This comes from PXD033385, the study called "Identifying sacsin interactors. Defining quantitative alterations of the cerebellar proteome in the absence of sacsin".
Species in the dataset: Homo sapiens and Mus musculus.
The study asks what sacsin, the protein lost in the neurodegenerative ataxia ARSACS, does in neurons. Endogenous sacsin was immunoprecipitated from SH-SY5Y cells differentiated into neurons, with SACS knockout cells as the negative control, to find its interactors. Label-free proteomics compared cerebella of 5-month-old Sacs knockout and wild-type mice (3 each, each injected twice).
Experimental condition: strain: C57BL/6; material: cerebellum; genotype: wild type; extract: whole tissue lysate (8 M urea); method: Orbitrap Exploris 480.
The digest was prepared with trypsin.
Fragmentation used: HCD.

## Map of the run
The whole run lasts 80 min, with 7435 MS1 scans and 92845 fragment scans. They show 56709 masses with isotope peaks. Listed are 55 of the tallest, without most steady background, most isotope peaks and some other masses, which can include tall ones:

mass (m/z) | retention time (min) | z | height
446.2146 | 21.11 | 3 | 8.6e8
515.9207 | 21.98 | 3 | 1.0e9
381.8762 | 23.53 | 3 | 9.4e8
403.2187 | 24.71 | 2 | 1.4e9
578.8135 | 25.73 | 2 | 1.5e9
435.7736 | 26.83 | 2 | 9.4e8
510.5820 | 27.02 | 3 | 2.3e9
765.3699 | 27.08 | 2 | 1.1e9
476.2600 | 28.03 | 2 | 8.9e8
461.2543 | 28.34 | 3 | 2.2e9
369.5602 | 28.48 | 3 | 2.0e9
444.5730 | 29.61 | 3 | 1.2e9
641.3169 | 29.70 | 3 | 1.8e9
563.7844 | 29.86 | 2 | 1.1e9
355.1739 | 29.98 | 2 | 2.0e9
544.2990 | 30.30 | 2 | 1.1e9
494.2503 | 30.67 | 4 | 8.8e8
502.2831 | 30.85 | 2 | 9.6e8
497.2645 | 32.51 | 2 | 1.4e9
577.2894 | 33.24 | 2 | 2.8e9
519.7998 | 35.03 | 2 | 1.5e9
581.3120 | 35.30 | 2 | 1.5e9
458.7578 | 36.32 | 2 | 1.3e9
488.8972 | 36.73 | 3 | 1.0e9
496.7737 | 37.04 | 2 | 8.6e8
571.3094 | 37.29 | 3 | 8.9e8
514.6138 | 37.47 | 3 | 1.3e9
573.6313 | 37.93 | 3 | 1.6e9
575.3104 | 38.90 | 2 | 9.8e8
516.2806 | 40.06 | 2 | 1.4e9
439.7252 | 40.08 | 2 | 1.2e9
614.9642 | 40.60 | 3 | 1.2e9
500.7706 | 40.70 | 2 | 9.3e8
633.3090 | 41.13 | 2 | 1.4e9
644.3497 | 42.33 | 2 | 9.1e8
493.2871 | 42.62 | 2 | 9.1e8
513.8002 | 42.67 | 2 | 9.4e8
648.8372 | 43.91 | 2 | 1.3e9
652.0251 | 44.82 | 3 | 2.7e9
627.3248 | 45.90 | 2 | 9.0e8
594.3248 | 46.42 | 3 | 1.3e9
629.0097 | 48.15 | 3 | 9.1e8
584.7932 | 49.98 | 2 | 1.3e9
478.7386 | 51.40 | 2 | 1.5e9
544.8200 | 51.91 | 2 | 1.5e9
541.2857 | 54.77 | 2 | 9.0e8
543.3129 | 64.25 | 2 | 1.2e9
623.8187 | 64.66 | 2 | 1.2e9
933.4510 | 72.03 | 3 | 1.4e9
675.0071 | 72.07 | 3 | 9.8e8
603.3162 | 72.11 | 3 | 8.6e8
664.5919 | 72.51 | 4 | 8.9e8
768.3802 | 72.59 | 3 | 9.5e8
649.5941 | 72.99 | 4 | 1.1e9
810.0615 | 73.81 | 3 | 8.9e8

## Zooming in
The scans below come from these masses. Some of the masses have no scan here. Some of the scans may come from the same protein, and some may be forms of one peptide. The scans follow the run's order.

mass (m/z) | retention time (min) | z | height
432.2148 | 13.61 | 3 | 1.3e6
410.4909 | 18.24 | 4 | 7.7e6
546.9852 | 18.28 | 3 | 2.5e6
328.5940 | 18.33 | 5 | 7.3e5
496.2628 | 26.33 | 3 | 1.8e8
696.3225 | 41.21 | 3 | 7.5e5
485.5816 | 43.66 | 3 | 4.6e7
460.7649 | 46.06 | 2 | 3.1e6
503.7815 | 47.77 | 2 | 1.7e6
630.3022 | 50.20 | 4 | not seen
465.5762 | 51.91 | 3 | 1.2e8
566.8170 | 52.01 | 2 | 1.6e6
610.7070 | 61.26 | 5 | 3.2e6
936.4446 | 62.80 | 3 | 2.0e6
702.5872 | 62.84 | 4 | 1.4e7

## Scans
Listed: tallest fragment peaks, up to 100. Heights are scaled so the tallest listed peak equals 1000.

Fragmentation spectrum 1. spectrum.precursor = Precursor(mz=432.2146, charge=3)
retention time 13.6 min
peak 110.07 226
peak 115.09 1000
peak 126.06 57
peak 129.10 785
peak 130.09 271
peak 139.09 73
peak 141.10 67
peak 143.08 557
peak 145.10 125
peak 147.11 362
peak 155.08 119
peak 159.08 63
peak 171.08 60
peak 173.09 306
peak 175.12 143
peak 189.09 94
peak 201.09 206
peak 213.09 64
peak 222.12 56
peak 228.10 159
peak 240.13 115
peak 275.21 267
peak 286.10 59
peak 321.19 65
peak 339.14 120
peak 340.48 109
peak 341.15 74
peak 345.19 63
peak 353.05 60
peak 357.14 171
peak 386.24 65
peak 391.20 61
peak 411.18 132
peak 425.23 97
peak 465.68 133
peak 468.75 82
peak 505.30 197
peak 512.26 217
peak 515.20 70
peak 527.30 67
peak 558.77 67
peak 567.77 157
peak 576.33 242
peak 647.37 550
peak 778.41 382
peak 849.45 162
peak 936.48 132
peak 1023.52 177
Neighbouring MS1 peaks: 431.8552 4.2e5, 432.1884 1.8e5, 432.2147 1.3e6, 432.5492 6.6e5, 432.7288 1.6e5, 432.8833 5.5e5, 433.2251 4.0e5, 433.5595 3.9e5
Fragment annotation: 147.11 [y1]; 275.21 [y2]; 505.30 [y4]; 576.33 [y5]; 647.37 [y6]; 778.41 [y7]; 849.45 [y8]; 425.23 [y8++]; 936.48 [y9]; 468.75 [y9++]; 1023.52 [y10]; 512.26 [y10++]; 143.08 [b2]; 129.10 [y1-H2O]; 130.09 [y1-NH3]; 386.24 [y3-H2O]; 567.77 [y11-H2O++]; 341.15 [b4-H2O]; 115.09 [a2]; 145.10 [int AT-CO]; 155.08 [int AT-H2O]; 159.08 [int SA]; 173.09 [int AT]; 201.09 [int AE]
Top candidate: AAESSAMAATEKK, probability 99%

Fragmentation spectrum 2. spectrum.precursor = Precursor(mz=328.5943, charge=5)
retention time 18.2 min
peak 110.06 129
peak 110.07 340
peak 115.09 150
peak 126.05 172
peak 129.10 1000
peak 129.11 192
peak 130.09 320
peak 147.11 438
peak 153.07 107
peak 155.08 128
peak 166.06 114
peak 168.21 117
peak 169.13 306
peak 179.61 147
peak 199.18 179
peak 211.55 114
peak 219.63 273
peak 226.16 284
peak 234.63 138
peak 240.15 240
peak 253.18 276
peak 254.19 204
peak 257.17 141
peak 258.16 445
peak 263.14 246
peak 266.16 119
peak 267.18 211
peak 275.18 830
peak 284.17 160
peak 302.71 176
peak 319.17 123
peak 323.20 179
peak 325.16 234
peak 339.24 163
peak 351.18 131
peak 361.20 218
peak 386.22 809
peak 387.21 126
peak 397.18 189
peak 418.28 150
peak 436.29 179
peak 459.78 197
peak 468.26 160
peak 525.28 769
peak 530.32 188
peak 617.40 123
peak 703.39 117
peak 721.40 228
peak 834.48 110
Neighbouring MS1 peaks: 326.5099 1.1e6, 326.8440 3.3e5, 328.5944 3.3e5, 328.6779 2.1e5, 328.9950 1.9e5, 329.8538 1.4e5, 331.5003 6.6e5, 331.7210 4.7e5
Fragment annotation: 147.11 [y1]; 284.17 [y2]; 468.26 [y4]; 234.63 [y4++]; 525.28 [y5]; 263.14 [y5++]; 721.40 [y7]; 361.20 [y7++]; 834.48 [y8]; 530.32 [y10++]; 258.16 [b2]; 386.22 [b3]; 459.78 [b8++]; 129.10 [y1-H2O]; 130.09 [y1-NH3]; 703.39 [y7-H2O]; 240.15 [b2-H2O]; 129.11 [a1]; 155.08 [int GP]; 226.16 [int PK]; 339.24 [int PKL]; 436.29 [int PPKL]; 110.07 [H immonium]
Top candidate: RTQPPPKLPVGPSHK, probability 99%

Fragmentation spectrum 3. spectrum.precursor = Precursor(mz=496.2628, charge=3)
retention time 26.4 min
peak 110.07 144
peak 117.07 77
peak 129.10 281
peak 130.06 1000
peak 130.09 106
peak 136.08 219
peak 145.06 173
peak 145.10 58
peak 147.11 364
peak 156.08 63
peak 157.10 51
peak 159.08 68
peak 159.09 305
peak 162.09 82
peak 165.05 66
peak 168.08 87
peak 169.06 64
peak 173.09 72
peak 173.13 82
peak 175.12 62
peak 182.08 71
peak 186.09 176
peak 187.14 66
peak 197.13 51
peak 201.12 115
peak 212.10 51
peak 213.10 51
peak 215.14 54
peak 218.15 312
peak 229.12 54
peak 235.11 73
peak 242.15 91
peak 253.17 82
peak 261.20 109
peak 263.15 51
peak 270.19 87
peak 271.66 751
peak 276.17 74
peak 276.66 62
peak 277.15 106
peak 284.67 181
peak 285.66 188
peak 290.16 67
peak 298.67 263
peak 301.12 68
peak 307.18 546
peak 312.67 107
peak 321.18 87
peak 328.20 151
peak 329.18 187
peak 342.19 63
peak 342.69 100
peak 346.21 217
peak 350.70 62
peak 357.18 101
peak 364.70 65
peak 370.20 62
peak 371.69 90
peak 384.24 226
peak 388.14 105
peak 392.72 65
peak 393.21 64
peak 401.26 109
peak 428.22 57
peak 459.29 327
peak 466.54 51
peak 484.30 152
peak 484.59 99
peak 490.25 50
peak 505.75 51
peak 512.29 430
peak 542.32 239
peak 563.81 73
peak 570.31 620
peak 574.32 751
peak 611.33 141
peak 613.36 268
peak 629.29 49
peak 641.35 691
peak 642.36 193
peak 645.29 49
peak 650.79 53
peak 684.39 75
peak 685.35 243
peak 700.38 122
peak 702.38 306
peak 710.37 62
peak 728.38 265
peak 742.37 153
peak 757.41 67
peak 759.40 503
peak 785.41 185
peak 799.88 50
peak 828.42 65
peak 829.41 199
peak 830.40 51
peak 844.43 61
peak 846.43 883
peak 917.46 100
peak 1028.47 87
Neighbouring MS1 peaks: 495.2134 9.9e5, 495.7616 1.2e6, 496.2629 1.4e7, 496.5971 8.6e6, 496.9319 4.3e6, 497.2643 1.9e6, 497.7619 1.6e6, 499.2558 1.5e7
Fragment annotation: 147.11 [y1]; 218.15 [y2]; 346.21 [y3]; 459.29 [y4]; 574.32 [y5]; 702.38 [y6]; 759.40 [y7]; 846.43 [y8]; 917.46 [y9]; 270.19 [b2]; 384.24 [b3]; 570.31 [b4]; 285.66 [b4++]; 641.35 [b5]; 321.18 [b5++]; 728.38 [b6]; 364.70 [b6++]; 785.41 [b7]; 393.21 [b7++]; 129.10 [y1-H2O]; 130.09 [y1-NH3]; 201.12 [y2-NH3]; 328.20 [y3-H2O]; 329.18 [y3-NH3]; 685.35 [y6-NH3]; 342.69 [y6-H2O++]; 742.37 [y7-NH3]; 371.69 [y7-NH3++]; 828.42 [y8-H2O]; 829.41 [y8-NH3]; 253.17 [b2-NH3]; 276.66 [b4-H2O++]; 277.15 [b4-NH3++]; 312.67 [b5-NH3++]; 710.37 [b6-H2O]; 505.75 [b9-H2O++]; 542.32 [a4]; 613.36 [a5]; 757.41 [a7]; 490.25 [prec-H2O+++]; 117.07 [int SG-CO]; 145.06 [int SG]; 159.08 [int AS]; 186.09 [int GQ]; 229.12 [int DL]; 242.15 [int LQ]; 357.18 [int QDL]; 388.14 [int SGQD]; 428.22 [int DLQA]; 159.09 [W immonium]
Top candidate: LRNWASGQDLQAK, probability 99%

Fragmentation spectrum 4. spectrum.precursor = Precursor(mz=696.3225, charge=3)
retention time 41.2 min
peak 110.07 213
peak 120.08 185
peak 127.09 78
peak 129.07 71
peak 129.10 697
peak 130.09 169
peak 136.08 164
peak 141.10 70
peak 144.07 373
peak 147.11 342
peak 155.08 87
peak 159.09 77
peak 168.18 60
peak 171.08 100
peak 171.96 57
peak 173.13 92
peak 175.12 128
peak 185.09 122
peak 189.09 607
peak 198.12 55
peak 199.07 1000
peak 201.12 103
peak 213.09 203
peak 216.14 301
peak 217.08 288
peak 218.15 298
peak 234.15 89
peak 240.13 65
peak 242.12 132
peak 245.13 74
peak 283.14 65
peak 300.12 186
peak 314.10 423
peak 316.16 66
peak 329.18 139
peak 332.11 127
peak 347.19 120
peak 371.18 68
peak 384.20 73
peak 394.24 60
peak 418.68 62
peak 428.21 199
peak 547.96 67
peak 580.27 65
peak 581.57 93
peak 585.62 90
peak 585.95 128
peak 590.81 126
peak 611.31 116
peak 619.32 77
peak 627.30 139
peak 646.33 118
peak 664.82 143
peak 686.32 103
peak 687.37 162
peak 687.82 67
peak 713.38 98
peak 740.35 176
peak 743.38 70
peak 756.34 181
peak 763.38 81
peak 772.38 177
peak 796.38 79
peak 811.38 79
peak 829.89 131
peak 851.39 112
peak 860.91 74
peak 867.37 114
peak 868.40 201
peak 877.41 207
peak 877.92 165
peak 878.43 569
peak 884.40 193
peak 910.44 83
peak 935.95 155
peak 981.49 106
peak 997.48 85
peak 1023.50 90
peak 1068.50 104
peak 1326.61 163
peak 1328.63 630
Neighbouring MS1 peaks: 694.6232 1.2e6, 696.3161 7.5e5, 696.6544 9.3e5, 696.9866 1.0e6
Fragment annotation: 147.11 [y1]; 218.15 [y2]; 347.19 [y3]; 611.31 [y5]; 740.35 [y6]; 868.40 [y7]; 981.49 [y8]; 1068.50 [y9]; 1328.63 [y11]; 664.82 [y11++]; 772.38 [y13++]; 829.89 [y14++]; 878.43 [y15++]; 585.95 [y15+++]; 935.95 [y16++]; 217.08 [b2]; 332.11 [b3]; 129.10 [y1-H2O]; 130.09 [y1-NH3]; 201.12 [y2-NH3]; 329.18 [y3-H2O]; 851.39 [y7-NH3]; 763.38 [y13-H2O++]; 199.07 [b2-H2O]; 314.10 [b3-H2O]; 189.09 [a2]; 185.09 [int DP-CO]; 198.12 [int SK-H2O]; 213.09 [int DP]; 216.14 [int SK]; 300.12 [int PDS]; 428.21 [int PDSK]; 120.08 [F immonium]; 136.08 [Y immonium]
Top candidate: DTDPDSKP[Oxidation]FSLQETYEAK, probability 50%; or none of these, probability 50%

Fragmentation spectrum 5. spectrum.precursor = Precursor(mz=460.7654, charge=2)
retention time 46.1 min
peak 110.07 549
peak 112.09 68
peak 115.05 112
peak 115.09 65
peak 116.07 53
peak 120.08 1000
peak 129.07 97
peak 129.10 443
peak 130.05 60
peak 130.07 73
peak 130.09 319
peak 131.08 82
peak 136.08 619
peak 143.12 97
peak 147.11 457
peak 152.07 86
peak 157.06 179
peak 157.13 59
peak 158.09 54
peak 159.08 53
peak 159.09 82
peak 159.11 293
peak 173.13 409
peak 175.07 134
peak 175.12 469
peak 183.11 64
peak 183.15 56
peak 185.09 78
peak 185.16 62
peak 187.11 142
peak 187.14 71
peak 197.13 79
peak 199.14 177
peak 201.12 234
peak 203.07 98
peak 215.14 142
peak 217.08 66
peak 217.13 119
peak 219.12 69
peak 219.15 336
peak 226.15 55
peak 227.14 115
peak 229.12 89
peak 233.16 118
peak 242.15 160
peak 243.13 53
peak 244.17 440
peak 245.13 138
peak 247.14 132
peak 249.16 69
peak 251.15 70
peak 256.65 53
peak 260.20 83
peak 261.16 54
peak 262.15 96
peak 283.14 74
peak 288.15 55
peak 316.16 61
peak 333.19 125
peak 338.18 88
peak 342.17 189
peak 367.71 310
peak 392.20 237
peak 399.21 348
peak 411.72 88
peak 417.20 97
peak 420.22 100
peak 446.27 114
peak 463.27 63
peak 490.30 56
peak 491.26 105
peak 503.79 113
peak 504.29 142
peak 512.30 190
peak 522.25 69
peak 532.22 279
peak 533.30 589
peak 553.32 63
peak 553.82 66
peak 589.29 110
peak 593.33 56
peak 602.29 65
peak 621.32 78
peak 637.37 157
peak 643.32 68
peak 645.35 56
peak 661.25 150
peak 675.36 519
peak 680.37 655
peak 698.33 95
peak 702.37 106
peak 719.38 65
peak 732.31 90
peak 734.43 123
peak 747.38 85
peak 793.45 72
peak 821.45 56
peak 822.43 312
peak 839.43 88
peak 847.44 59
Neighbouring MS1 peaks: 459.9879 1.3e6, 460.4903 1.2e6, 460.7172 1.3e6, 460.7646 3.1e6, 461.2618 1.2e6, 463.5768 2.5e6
Fragment annotation: 147.11 [y1]; 244.17 [y2]; 490.30 [y4]; 637.37 [y5]; 734.43 [y6]; 367.71 [y6++]; 821.45 [y7]; 187.11 [b2]; 129.10 [y1-H2O]; 130.09 [y1-NH3]; 226.15 [y2-H2O]; 227.14 [y2-NH3]; 159.11 [a2]; 392.20 [int PFF]; 120.08 [F immonium]
Top candidate: VSPFFVPK, probability 99%

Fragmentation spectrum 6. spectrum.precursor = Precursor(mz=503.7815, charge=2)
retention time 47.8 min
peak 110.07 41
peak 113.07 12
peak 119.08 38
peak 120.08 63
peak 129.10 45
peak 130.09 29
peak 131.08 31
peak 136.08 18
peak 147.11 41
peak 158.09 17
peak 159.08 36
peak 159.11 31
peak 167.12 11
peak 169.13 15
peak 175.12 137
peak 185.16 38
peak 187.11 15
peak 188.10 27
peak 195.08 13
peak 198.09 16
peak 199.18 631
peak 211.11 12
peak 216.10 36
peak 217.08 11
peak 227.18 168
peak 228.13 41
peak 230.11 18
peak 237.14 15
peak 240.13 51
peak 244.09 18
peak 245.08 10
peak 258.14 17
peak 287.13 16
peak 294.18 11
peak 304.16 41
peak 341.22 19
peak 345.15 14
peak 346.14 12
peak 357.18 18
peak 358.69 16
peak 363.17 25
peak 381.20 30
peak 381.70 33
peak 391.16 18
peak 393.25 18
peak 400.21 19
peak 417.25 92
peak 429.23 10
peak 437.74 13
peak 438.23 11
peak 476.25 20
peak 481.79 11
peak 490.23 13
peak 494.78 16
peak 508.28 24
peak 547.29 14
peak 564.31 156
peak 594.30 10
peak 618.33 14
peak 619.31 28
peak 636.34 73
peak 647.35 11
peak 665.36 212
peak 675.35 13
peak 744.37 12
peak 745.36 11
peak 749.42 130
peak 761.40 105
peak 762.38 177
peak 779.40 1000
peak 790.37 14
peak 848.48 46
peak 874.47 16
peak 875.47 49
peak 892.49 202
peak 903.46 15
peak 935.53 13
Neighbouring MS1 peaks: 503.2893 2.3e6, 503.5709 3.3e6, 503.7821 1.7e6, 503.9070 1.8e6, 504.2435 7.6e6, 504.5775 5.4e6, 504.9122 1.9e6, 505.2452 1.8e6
Fragment annotation: 147.11 [y1]; 393.25 [y3]; 508.28 [y4]; 636.34 [y5]; 749.42 [y6]; 848.48 [y7]; 935.53 [y8]; 159.08 [b2]; 258.14 [b3]; 129.10 [y1-H2O]; 130.09 [y1-NH3]; 618.33 [y5-H2O]; 619.31 [y5-NH3]; 240.13 [b3-H2O]; 131.08 [a2]; 494.78 [prec-H2O++]; 120.08 [F immonium]
Top candidate: ASVIQDFVK, probability 99%
Further peaks fit a co-eluting peptide: LLNTFLER, charge 2, m/z 503.29; its peaks: 175.12 [y1]; 227.18 [b2]; 304.16 [y2]; 341.22 [b3]; 417.25 [y3]; 564.31 [y4]; 665.36 [y5]; 779.40 [y6]; 892.49 [y7]

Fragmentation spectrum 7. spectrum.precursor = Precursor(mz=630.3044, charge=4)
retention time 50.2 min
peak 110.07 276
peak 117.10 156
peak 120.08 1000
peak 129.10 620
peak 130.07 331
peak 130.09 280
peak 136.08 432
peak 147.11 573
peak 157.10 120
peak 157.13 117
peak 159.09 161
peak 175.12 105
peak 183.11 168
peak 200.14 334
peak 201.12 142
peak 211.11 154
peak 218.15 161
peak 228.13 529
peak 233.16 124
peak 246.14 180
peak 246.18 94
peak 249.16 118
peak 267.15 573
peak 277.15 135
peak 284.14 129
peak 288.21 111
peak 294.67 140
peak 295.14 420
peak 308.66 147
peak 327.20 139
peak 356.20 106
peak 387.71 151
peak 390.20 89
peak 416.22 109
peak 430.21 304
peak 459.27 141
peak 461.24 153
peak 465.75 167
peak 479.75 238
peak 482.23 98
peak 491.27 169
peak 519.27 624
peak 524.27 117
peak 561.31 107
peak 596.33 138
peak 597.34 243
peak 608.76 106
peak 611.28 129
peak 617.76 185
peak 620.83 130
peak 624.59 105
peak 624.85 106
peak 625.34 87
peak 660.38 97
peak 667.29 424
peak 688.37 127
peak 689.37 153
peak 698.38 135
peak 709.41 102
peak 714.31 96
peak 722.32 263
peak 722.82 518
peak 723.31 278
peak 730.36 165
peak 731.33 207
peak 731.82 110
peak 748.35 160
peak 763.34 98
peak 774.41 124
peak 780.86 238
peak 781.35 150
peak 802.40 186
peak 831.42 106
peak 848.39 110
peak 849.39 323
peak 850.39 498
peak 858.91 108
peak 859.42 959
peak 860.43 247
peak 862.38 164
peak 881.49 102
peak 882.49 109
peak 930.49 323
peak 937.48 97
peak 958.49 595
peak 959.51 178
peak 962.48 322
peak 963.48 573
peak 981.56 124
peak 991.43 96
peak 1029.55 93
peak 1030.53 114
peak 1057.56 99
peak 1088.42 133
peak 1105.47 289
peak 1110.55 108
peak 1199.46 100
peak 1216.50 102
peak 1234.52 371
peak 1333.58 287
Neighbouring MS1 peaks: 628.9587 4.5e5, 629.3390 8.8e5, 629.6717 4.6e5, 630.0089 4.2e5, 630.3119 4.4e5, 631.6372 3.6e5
Fragment annotation: 147.11 [y1]; 246.18 [y2]; 611.28 [y5]; 748.35 [y6]; 862.38 [y7]; 991.43 [y8]; 1105.47 [y9]; 1234.52 [y10]; 617.76 [y10++]; 1333.58 [y11]; 667.29 [y11++]; 731.33 [y12++]; 780.86 [y13++]; 858.91 [y15++]; 356.20 [b3]; 519.27 [b4]; 308.66 [b5++]; 802.40 [b6]; 859.42 [b7]; 430.21 [b7++]; 958.49 [b8]; 479.75 [b8++]; 1057.56 [b9]; 129.10 [y1-H2O]; 130.09 [y1-NH3]; 1216.50 [y10-H2O]; 608.76 [y10-H2O++]; 722.32 [y12-H2O++]; 722.82 [y12-NH3++]; 850.39 [y15-NH3++]; 491.27 [a4]; 774.41 [a6]; 831.42 [a7]; 930.49 [a8]; 157.10 [int GV]; 200.14 [int VQ-CO]; 228.13 [int VQ]; 284.14 [int PW]; 327.20 [int VVQ]; 110.07 [H immonium]; 120.08 [F immonium]; 136.08 [Y immonium]; 159.09 [W immonium]
Top candidate: ARQYPWGVVQVENENHCDFVK, probability 99%

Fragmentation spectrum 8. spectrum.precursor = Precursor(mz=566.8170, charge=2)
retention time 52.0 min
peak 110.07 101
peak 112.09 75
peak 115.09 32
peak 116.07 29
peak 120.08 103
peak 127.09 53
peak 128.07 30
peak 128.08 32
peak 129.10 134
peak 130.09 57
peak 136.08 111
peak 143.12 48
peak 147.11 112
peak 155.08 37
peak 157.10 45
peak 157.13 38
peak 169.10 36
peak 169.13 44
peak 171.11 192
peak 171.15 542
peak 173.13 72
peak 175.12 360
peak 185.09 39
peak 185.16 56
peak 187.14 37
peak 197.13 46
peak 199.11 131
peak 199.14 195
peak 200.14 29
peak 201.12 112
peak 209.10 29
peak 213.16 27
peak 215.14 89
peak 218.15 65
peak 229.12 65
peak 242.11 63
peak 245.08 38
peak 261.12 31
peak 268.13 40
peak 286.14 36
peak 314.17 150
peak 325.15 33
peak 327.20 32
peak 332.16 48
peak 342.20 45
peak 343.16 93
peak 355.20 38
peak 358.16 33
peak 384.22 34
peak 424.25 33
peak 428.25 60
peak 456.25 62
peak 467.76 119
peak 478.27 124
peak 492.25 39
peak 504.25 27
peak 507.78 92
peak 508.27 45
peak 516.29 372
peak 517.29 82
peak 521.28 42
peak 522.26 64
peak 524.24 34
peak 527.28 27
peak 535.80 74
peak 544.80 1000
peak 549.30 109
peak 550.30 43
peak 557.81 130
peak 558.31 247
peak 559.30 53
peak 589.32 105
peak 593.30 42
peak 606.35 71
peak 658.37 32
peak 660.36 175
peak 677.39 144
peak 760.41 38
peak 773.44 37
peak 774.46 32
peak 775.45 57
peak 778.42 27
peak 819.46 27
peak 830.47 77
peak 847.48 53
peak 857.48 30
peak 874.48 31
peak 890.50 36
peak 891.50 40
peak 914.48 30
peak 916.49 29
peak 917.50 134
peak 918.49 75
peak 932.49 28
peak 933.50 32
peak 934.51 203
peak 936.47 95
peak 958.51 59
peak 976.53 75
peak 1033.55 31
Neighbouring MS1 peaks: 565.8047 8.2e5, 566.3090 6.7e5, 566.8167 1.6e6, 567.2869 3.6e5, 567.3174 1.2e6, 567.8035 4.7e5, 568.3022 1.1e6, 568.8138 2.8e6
Fragment annotation: 175.12 [y1]; 606.35 [y5]; 677.39 [y6]; 847.48 [y8]; 424.25 [y8++]; 467.76 [y9++]; 516.29 [y10++]; 199.11 [b2]; 286.14 [b3]; 343.16 [b4]; 456.25 [b5]; 527.28 [b6]; 958.51 [b10]; 589.32 [y5-NH3]; 660.36 [y6-NH3]; 773.44 [y7-NH3]; 830.47 [y8-NH3]; 917.50 [y9-NH3]; 507.78 [y10-NH3++]; 268.13 [b3-H2O]; 325.15 [b4-H2O]; 171.11 [a2]; 428.25 [a5]; 557.81 [prec-H2O++]; 558.31 [prec-NH3++]; 242.11 [int PSG]; 355.20 [int PSGI]; 112.09 [R-NH3 immonium]; 120.08 [F immonium]
Top candidate: TPSGIAGAFRR, probability 90%

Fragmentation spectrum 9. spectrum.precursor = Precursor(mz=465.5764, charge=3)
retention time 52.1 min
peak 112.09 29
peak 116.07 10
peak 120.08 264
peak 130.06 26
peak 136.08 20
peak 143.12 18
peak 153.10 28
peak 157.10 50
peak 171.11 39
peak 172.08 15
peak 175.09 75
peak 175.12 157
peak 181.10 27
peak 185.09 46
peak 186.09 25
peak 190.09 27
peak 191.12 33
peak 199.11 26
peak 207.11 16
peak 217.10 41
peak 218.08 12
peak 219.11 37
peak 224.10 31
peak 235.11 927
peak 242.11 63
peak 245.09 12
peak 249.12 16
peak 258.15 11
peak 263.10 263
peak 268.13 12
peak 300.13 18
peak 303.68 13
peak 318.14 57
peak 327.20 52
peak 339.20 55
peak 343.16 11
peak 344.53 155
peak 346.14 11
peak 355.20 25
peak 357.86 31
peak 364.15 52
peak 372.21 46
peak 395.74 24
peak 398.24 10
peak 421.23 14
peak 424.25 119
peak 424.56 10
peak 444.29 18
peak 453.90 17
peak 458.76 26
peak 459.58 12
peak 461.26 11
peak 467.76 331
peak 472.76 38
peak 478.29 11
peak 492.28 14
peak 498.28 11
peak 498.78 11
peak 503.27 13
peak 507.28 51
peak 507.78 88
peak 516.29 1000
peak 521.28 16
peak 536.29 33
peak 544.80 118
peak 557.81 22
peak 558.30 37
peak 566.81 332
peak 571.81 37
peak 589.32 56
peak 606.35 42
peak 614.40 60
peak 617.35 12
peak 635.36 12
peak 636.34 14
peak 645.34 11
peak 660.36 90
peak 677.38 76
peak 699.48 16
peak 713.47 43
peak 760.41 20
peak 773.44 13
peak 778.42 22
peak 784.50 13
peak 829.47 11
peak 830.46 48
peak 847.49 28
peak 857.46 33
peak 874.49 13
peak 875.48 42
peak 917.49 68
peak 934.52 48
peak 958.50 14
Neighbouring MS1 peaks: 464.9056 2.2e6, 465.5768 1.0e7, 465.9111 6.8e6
Compared with scan 8, this peptide measures about 262.09 Da heavier. The peaks in common include scan 8's y1, y5, y6, y8, y8++, y9++ and y10++.
Fragment annotation: 175.12 [y1]; 478.29 [y3]; 606.35 [y5]; 303.68 [y5++]; 677.38 [y6]; 339.20 [y6++]; 395.74 [y7++]; 847.49 [y8]; 424.25 [y8++]; 934.52 [y9]; 467.76 [y9++]; 516.29 [y10++]; 344.53 [y10+++]; 566.81 [y11++]; 263.10 [b2]; 364.15 [b3]; 461.26 [y3-NH3]; 589.32 [y5-NH3]; 660.36 [y6-NH3]; 773.44 [y7-NH3]; 830.46 [y8-NH3]; 917.49 [y9-NH3]; 458.76 [y9-H2O++]; 507.28 [y10-H2O++]; 507.78 [y10-NH3++]; 557.81 [y11-H2O++]; 558.30 [y11-NH3++]; 245.09 [b2-H2O]; 346.14 [b3-H2O]; 235.11 [a2]; 459.58 [prec-H2O+++]; 143.12 [int GI-CO]; 157.10 [int PS-CO]; 171.11 [int GI]; 181.10 [int TP-H2O]; 185.09 [int PS]; 191.12 [int AF-CO]; 199.11 [int TP]; 219.11 [int AF]; 224.10 [int PSG-H2O]; 242.11 [int PSG]; 249.12 [int FT]; 258.15 [int SGI]; 343.16 [int TPSG]; 355.20 [int PSGI]; 112.09 [R-NH3 immonium]; 120.08 [F immonium]
Top candidate: DFTPSGIAGAFRR, probability 99%

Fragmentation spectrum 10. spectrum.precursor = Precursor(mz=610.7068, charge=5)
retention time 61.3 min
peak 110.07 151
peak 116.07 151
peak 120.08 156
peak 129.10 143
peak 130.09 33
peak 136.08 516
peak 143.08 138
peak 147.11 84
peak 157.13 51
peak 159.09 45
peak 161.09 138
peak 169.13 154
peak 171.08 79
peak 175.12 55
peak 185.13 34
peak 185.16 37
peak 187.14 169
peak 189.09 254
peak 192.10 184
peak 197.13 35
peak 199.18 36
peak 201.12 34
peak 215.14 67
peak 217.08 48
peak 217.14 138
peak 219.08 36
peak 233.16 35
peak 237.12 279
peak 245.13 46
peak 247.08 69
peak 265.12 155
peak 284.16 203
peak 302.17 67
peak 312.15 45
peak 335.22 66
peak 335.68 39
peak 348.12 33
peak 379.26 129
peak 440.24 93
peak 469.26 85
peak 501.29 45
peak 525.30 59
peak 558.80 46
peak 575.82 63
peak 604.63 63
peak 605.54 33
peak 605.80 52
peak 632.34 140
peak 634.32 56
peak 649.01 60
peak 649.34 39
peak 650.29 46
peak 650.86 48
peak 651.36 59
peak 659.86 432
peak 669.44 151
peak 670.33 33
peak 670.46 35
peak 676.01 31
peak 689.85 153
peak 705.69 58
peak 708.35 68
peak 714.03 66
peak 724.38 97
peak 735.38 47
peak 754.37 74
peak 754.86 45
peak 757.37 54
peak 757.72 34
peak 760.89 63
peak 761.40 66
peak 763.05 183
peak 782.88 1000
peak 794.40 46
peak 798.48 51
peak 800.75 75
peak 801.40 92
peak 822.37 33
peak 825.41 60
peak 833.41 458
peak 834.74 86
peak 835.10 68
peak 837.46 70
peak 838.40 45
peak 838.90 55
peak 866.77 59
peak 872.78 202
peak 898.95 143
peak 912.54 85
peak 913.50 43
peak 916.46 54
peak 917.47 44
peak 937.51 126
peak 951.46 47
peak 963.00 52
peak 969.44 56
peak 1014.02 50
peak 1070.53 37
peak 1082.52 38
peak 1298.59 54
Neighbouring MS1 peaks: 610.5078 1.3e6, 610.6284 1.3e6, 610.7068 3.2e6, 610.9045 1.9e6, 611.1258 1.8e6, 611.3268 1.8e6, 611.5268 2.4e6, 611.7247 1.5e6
Fragment annotation: 147.11 [y1]; 669.44 [y6]; 335.22 [y6++]; 798.48 [y7]; 912.54 [y8]; 525.30 [y9++]; 575.82 [y10++]; 659.86 [y12++]; 440.24 [y12+++]; 760.89 [y14++]; 825.41 [y15++]; 898.95 [y16++]; 963.00 [y17++]; 676.01 [y18+++]; 1070.53 [y19++]; 714.03 [y19+++]; 763.05 [y20+++]; 800.75 [y21+++]; 872.78 [y23+++]; 916.46 [y24+++]; 189.09 [b2]; 302.17 [b3]; 129.10 [y1-H2O]; 130.09 [y1-NH3]; 650.86 [y12-H2O++]; 651.36 [y12-NH3++]; 171.08 [b2-H2O]; 284.16 [b3-H2O]; 161.09 [a2]; 348.12 [int MDT]; 650.29 [int PATHNE]; 110.07 [H immonium]; 120.08 [F immonium]; 761.40 [y14++ isotope]
Top candidate: STLMDTLFNTKFESDPATHNEPGVRLK as its M+1 isotope, probability 95%

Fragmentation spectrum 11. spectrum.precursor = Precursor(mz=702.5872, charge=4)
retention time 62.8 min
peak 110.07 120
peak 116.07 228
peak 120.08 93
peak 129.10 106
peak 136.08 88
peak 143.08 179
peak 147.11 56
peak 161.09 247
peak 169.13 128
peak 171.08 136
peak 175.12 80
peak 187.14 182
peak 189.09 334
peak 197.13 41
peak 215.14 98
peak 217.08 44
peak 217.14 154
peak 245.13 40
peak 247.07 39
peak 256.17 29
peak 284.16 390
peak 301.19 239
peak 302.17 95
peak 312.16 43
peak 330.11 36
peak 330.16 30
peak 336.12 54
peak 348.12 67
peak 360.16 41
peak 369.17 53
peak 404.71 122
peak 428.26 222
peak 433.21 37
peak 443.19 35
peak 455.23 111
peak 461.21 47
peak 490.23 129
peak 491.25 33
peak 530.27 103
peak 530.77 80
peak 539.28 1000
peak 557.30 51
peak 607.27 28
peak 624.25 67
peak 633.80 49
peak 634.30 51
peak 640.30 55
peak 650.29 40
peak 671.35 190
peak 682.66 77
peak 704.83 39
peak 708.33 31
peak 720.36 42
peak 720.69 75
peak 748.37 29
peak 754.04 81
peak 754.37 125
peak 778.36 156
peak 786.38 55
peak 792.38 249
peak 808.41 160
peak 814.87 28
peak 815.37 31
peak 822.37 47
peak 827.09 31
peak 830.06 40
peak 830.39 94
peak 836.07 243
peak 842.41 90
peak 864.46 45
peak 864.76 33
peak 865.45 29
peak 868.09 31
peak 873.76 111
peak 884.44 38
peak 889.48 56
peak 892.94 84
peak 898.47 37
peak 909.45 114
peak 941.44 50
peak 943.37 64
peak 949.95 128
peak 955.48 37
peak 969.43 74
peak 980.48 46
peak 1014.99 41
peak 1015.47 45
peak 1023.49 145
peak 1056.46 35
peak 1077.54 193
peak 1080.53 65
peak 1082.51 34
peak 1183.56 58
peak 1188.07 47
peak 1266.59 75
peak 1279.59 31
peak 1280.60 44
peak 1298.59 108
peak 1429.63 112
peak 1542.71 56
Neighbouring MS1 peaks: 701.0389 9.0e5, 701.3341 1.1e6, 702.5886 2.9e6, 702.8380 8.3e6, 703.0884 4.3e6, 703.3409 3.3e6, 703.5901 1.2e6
Fragment annotation: 175.12 [y1]; 428.26 [y4]; 557.30 [y5]; 671.35 [y6]; 808.41 [y7]; 404.71 [y7++]; 455.23 [y8++]; 980.48 [y9]; 1077.54 [y10]; 539.28 [y10++]; 1279.59 [y12]; 640.30 [y12++]; 704.83 [y13++]; 778.36 [y14++]; 842.41 [y15++]; 892.94 [y16++]; 682.66 [y18+++]; 720.36 [y19+++]; 754.04 [y20+++]; 1188.07 [y21++]; 792.38 [y21+++]; 836.07 [y22+++]; 873.76 [y23+++]; 189.09 [b2]; 302.17 [b3]; 433.21 [b4]; 909.45 [b8]; 1023.49 [b9]; 949.95 [b17++]; 530.27 [y10-H2O++]; 530.77 [y10-NH3++]; 1014.99 [y18-NH3++]; 171.08 [b2-H2O]; 284.16 [b3-H2O]; 941.44 [b17-NH3++]; 161.09 [a2]; 187.14 [int TL-CO]; 197.13 [int TL-H2O]; 215.14 [int TL]; 217.08 [int DT]; 217.14 [int LM-CO]; 245.13 [int LM]; 247.07 [int MD]; 312.16 [int DTL-H2O]; 330.11 [int MDT-H2O]; 330.16 [int DTL]; 348.12 [int MDT]; 360.16 [int LMD]; 461.21 [int TLMD]; 650.29 [int PATHNE]; 110.07 [H immonium]; 120.08 [F immonium]; 720.69 [y19+++ isotope]; 754.37 [y20+++ isotope]; 1280.60 [y12 isotope]
Top candidate: STLMDTLFNTKFESDPATHNEPGVR, probability 99%

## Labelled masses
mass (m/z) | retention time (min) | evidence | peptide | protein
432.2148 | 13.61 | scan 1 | AAESSAMAATEKK | Ndufa7
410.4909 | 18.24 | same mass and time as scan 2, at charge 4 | RTQPPPKLPVGPSHK | Ndufa7
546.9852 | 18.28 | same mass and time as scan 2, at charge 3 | RTQPPPKLPVGPSHK | Ndufa7
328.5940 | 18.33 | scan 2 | RTQPPPKLPVGPSHK | Ndufa7
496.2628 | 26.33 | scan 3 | LRNWASGQDLQAK | Ndufa7
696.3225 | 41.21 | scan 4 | DTDPDSKP[Oxidation]FSLQETYEAK (uncertain) | Septin11 (or a close relative), if the peptide is right
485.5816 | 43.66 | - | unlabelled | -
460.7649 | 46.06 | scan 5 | VSPFFVPK | Oxsm
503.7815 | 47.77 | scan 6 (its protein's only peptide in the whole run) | ASVIQDFVK | Cggbp1 (rests on one peptide)
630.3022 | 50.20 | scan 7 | ARQYPWGVVQVENENHCDFVK | Septin11 (or a close relative)
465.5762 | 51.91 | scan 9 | DFTPSGIAGAFRR | Atp5mf
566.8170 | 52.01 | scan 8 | TPSGIAGAFRR | Atp5mf
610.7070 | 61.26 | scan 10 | STLMDTLFNTKFESDPATHNEPGVRLK as its M+1 isotope | Septin11
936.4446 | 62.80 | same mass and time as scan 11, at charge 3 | STLMDTLFNTKFESDPATHNEPGVR | Septin11
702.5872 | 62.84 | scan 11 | STLMDTLFNTKFESDPATHNEPGVR | Septin11

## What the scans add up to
- Scans 1, 2 and 3: 3 peptides of NADH dehydrogenase [ubiquinone] 1 alpha subcomplex subunit 7 (Ndufa7, Q9Z1P6). These scans cover residues 11-23, 34-48 and 81-93 of its 113 residues.
- Scans 7, 10 and 11: 3 peptides of Septin-11 (Septin11, Q8C1B7). These scans cover residues 55-81 and 252-272 of its 431 residues. 1 of the peptides could also come from a close relative. Scan 4 may belong here too.
- Scans 8 and 9: 2 peptides of ATP synthase F(0) complex subunit f, mitochondrial (Atp5mf, P56135). These scans cover residues 28-40 of its 88 residues.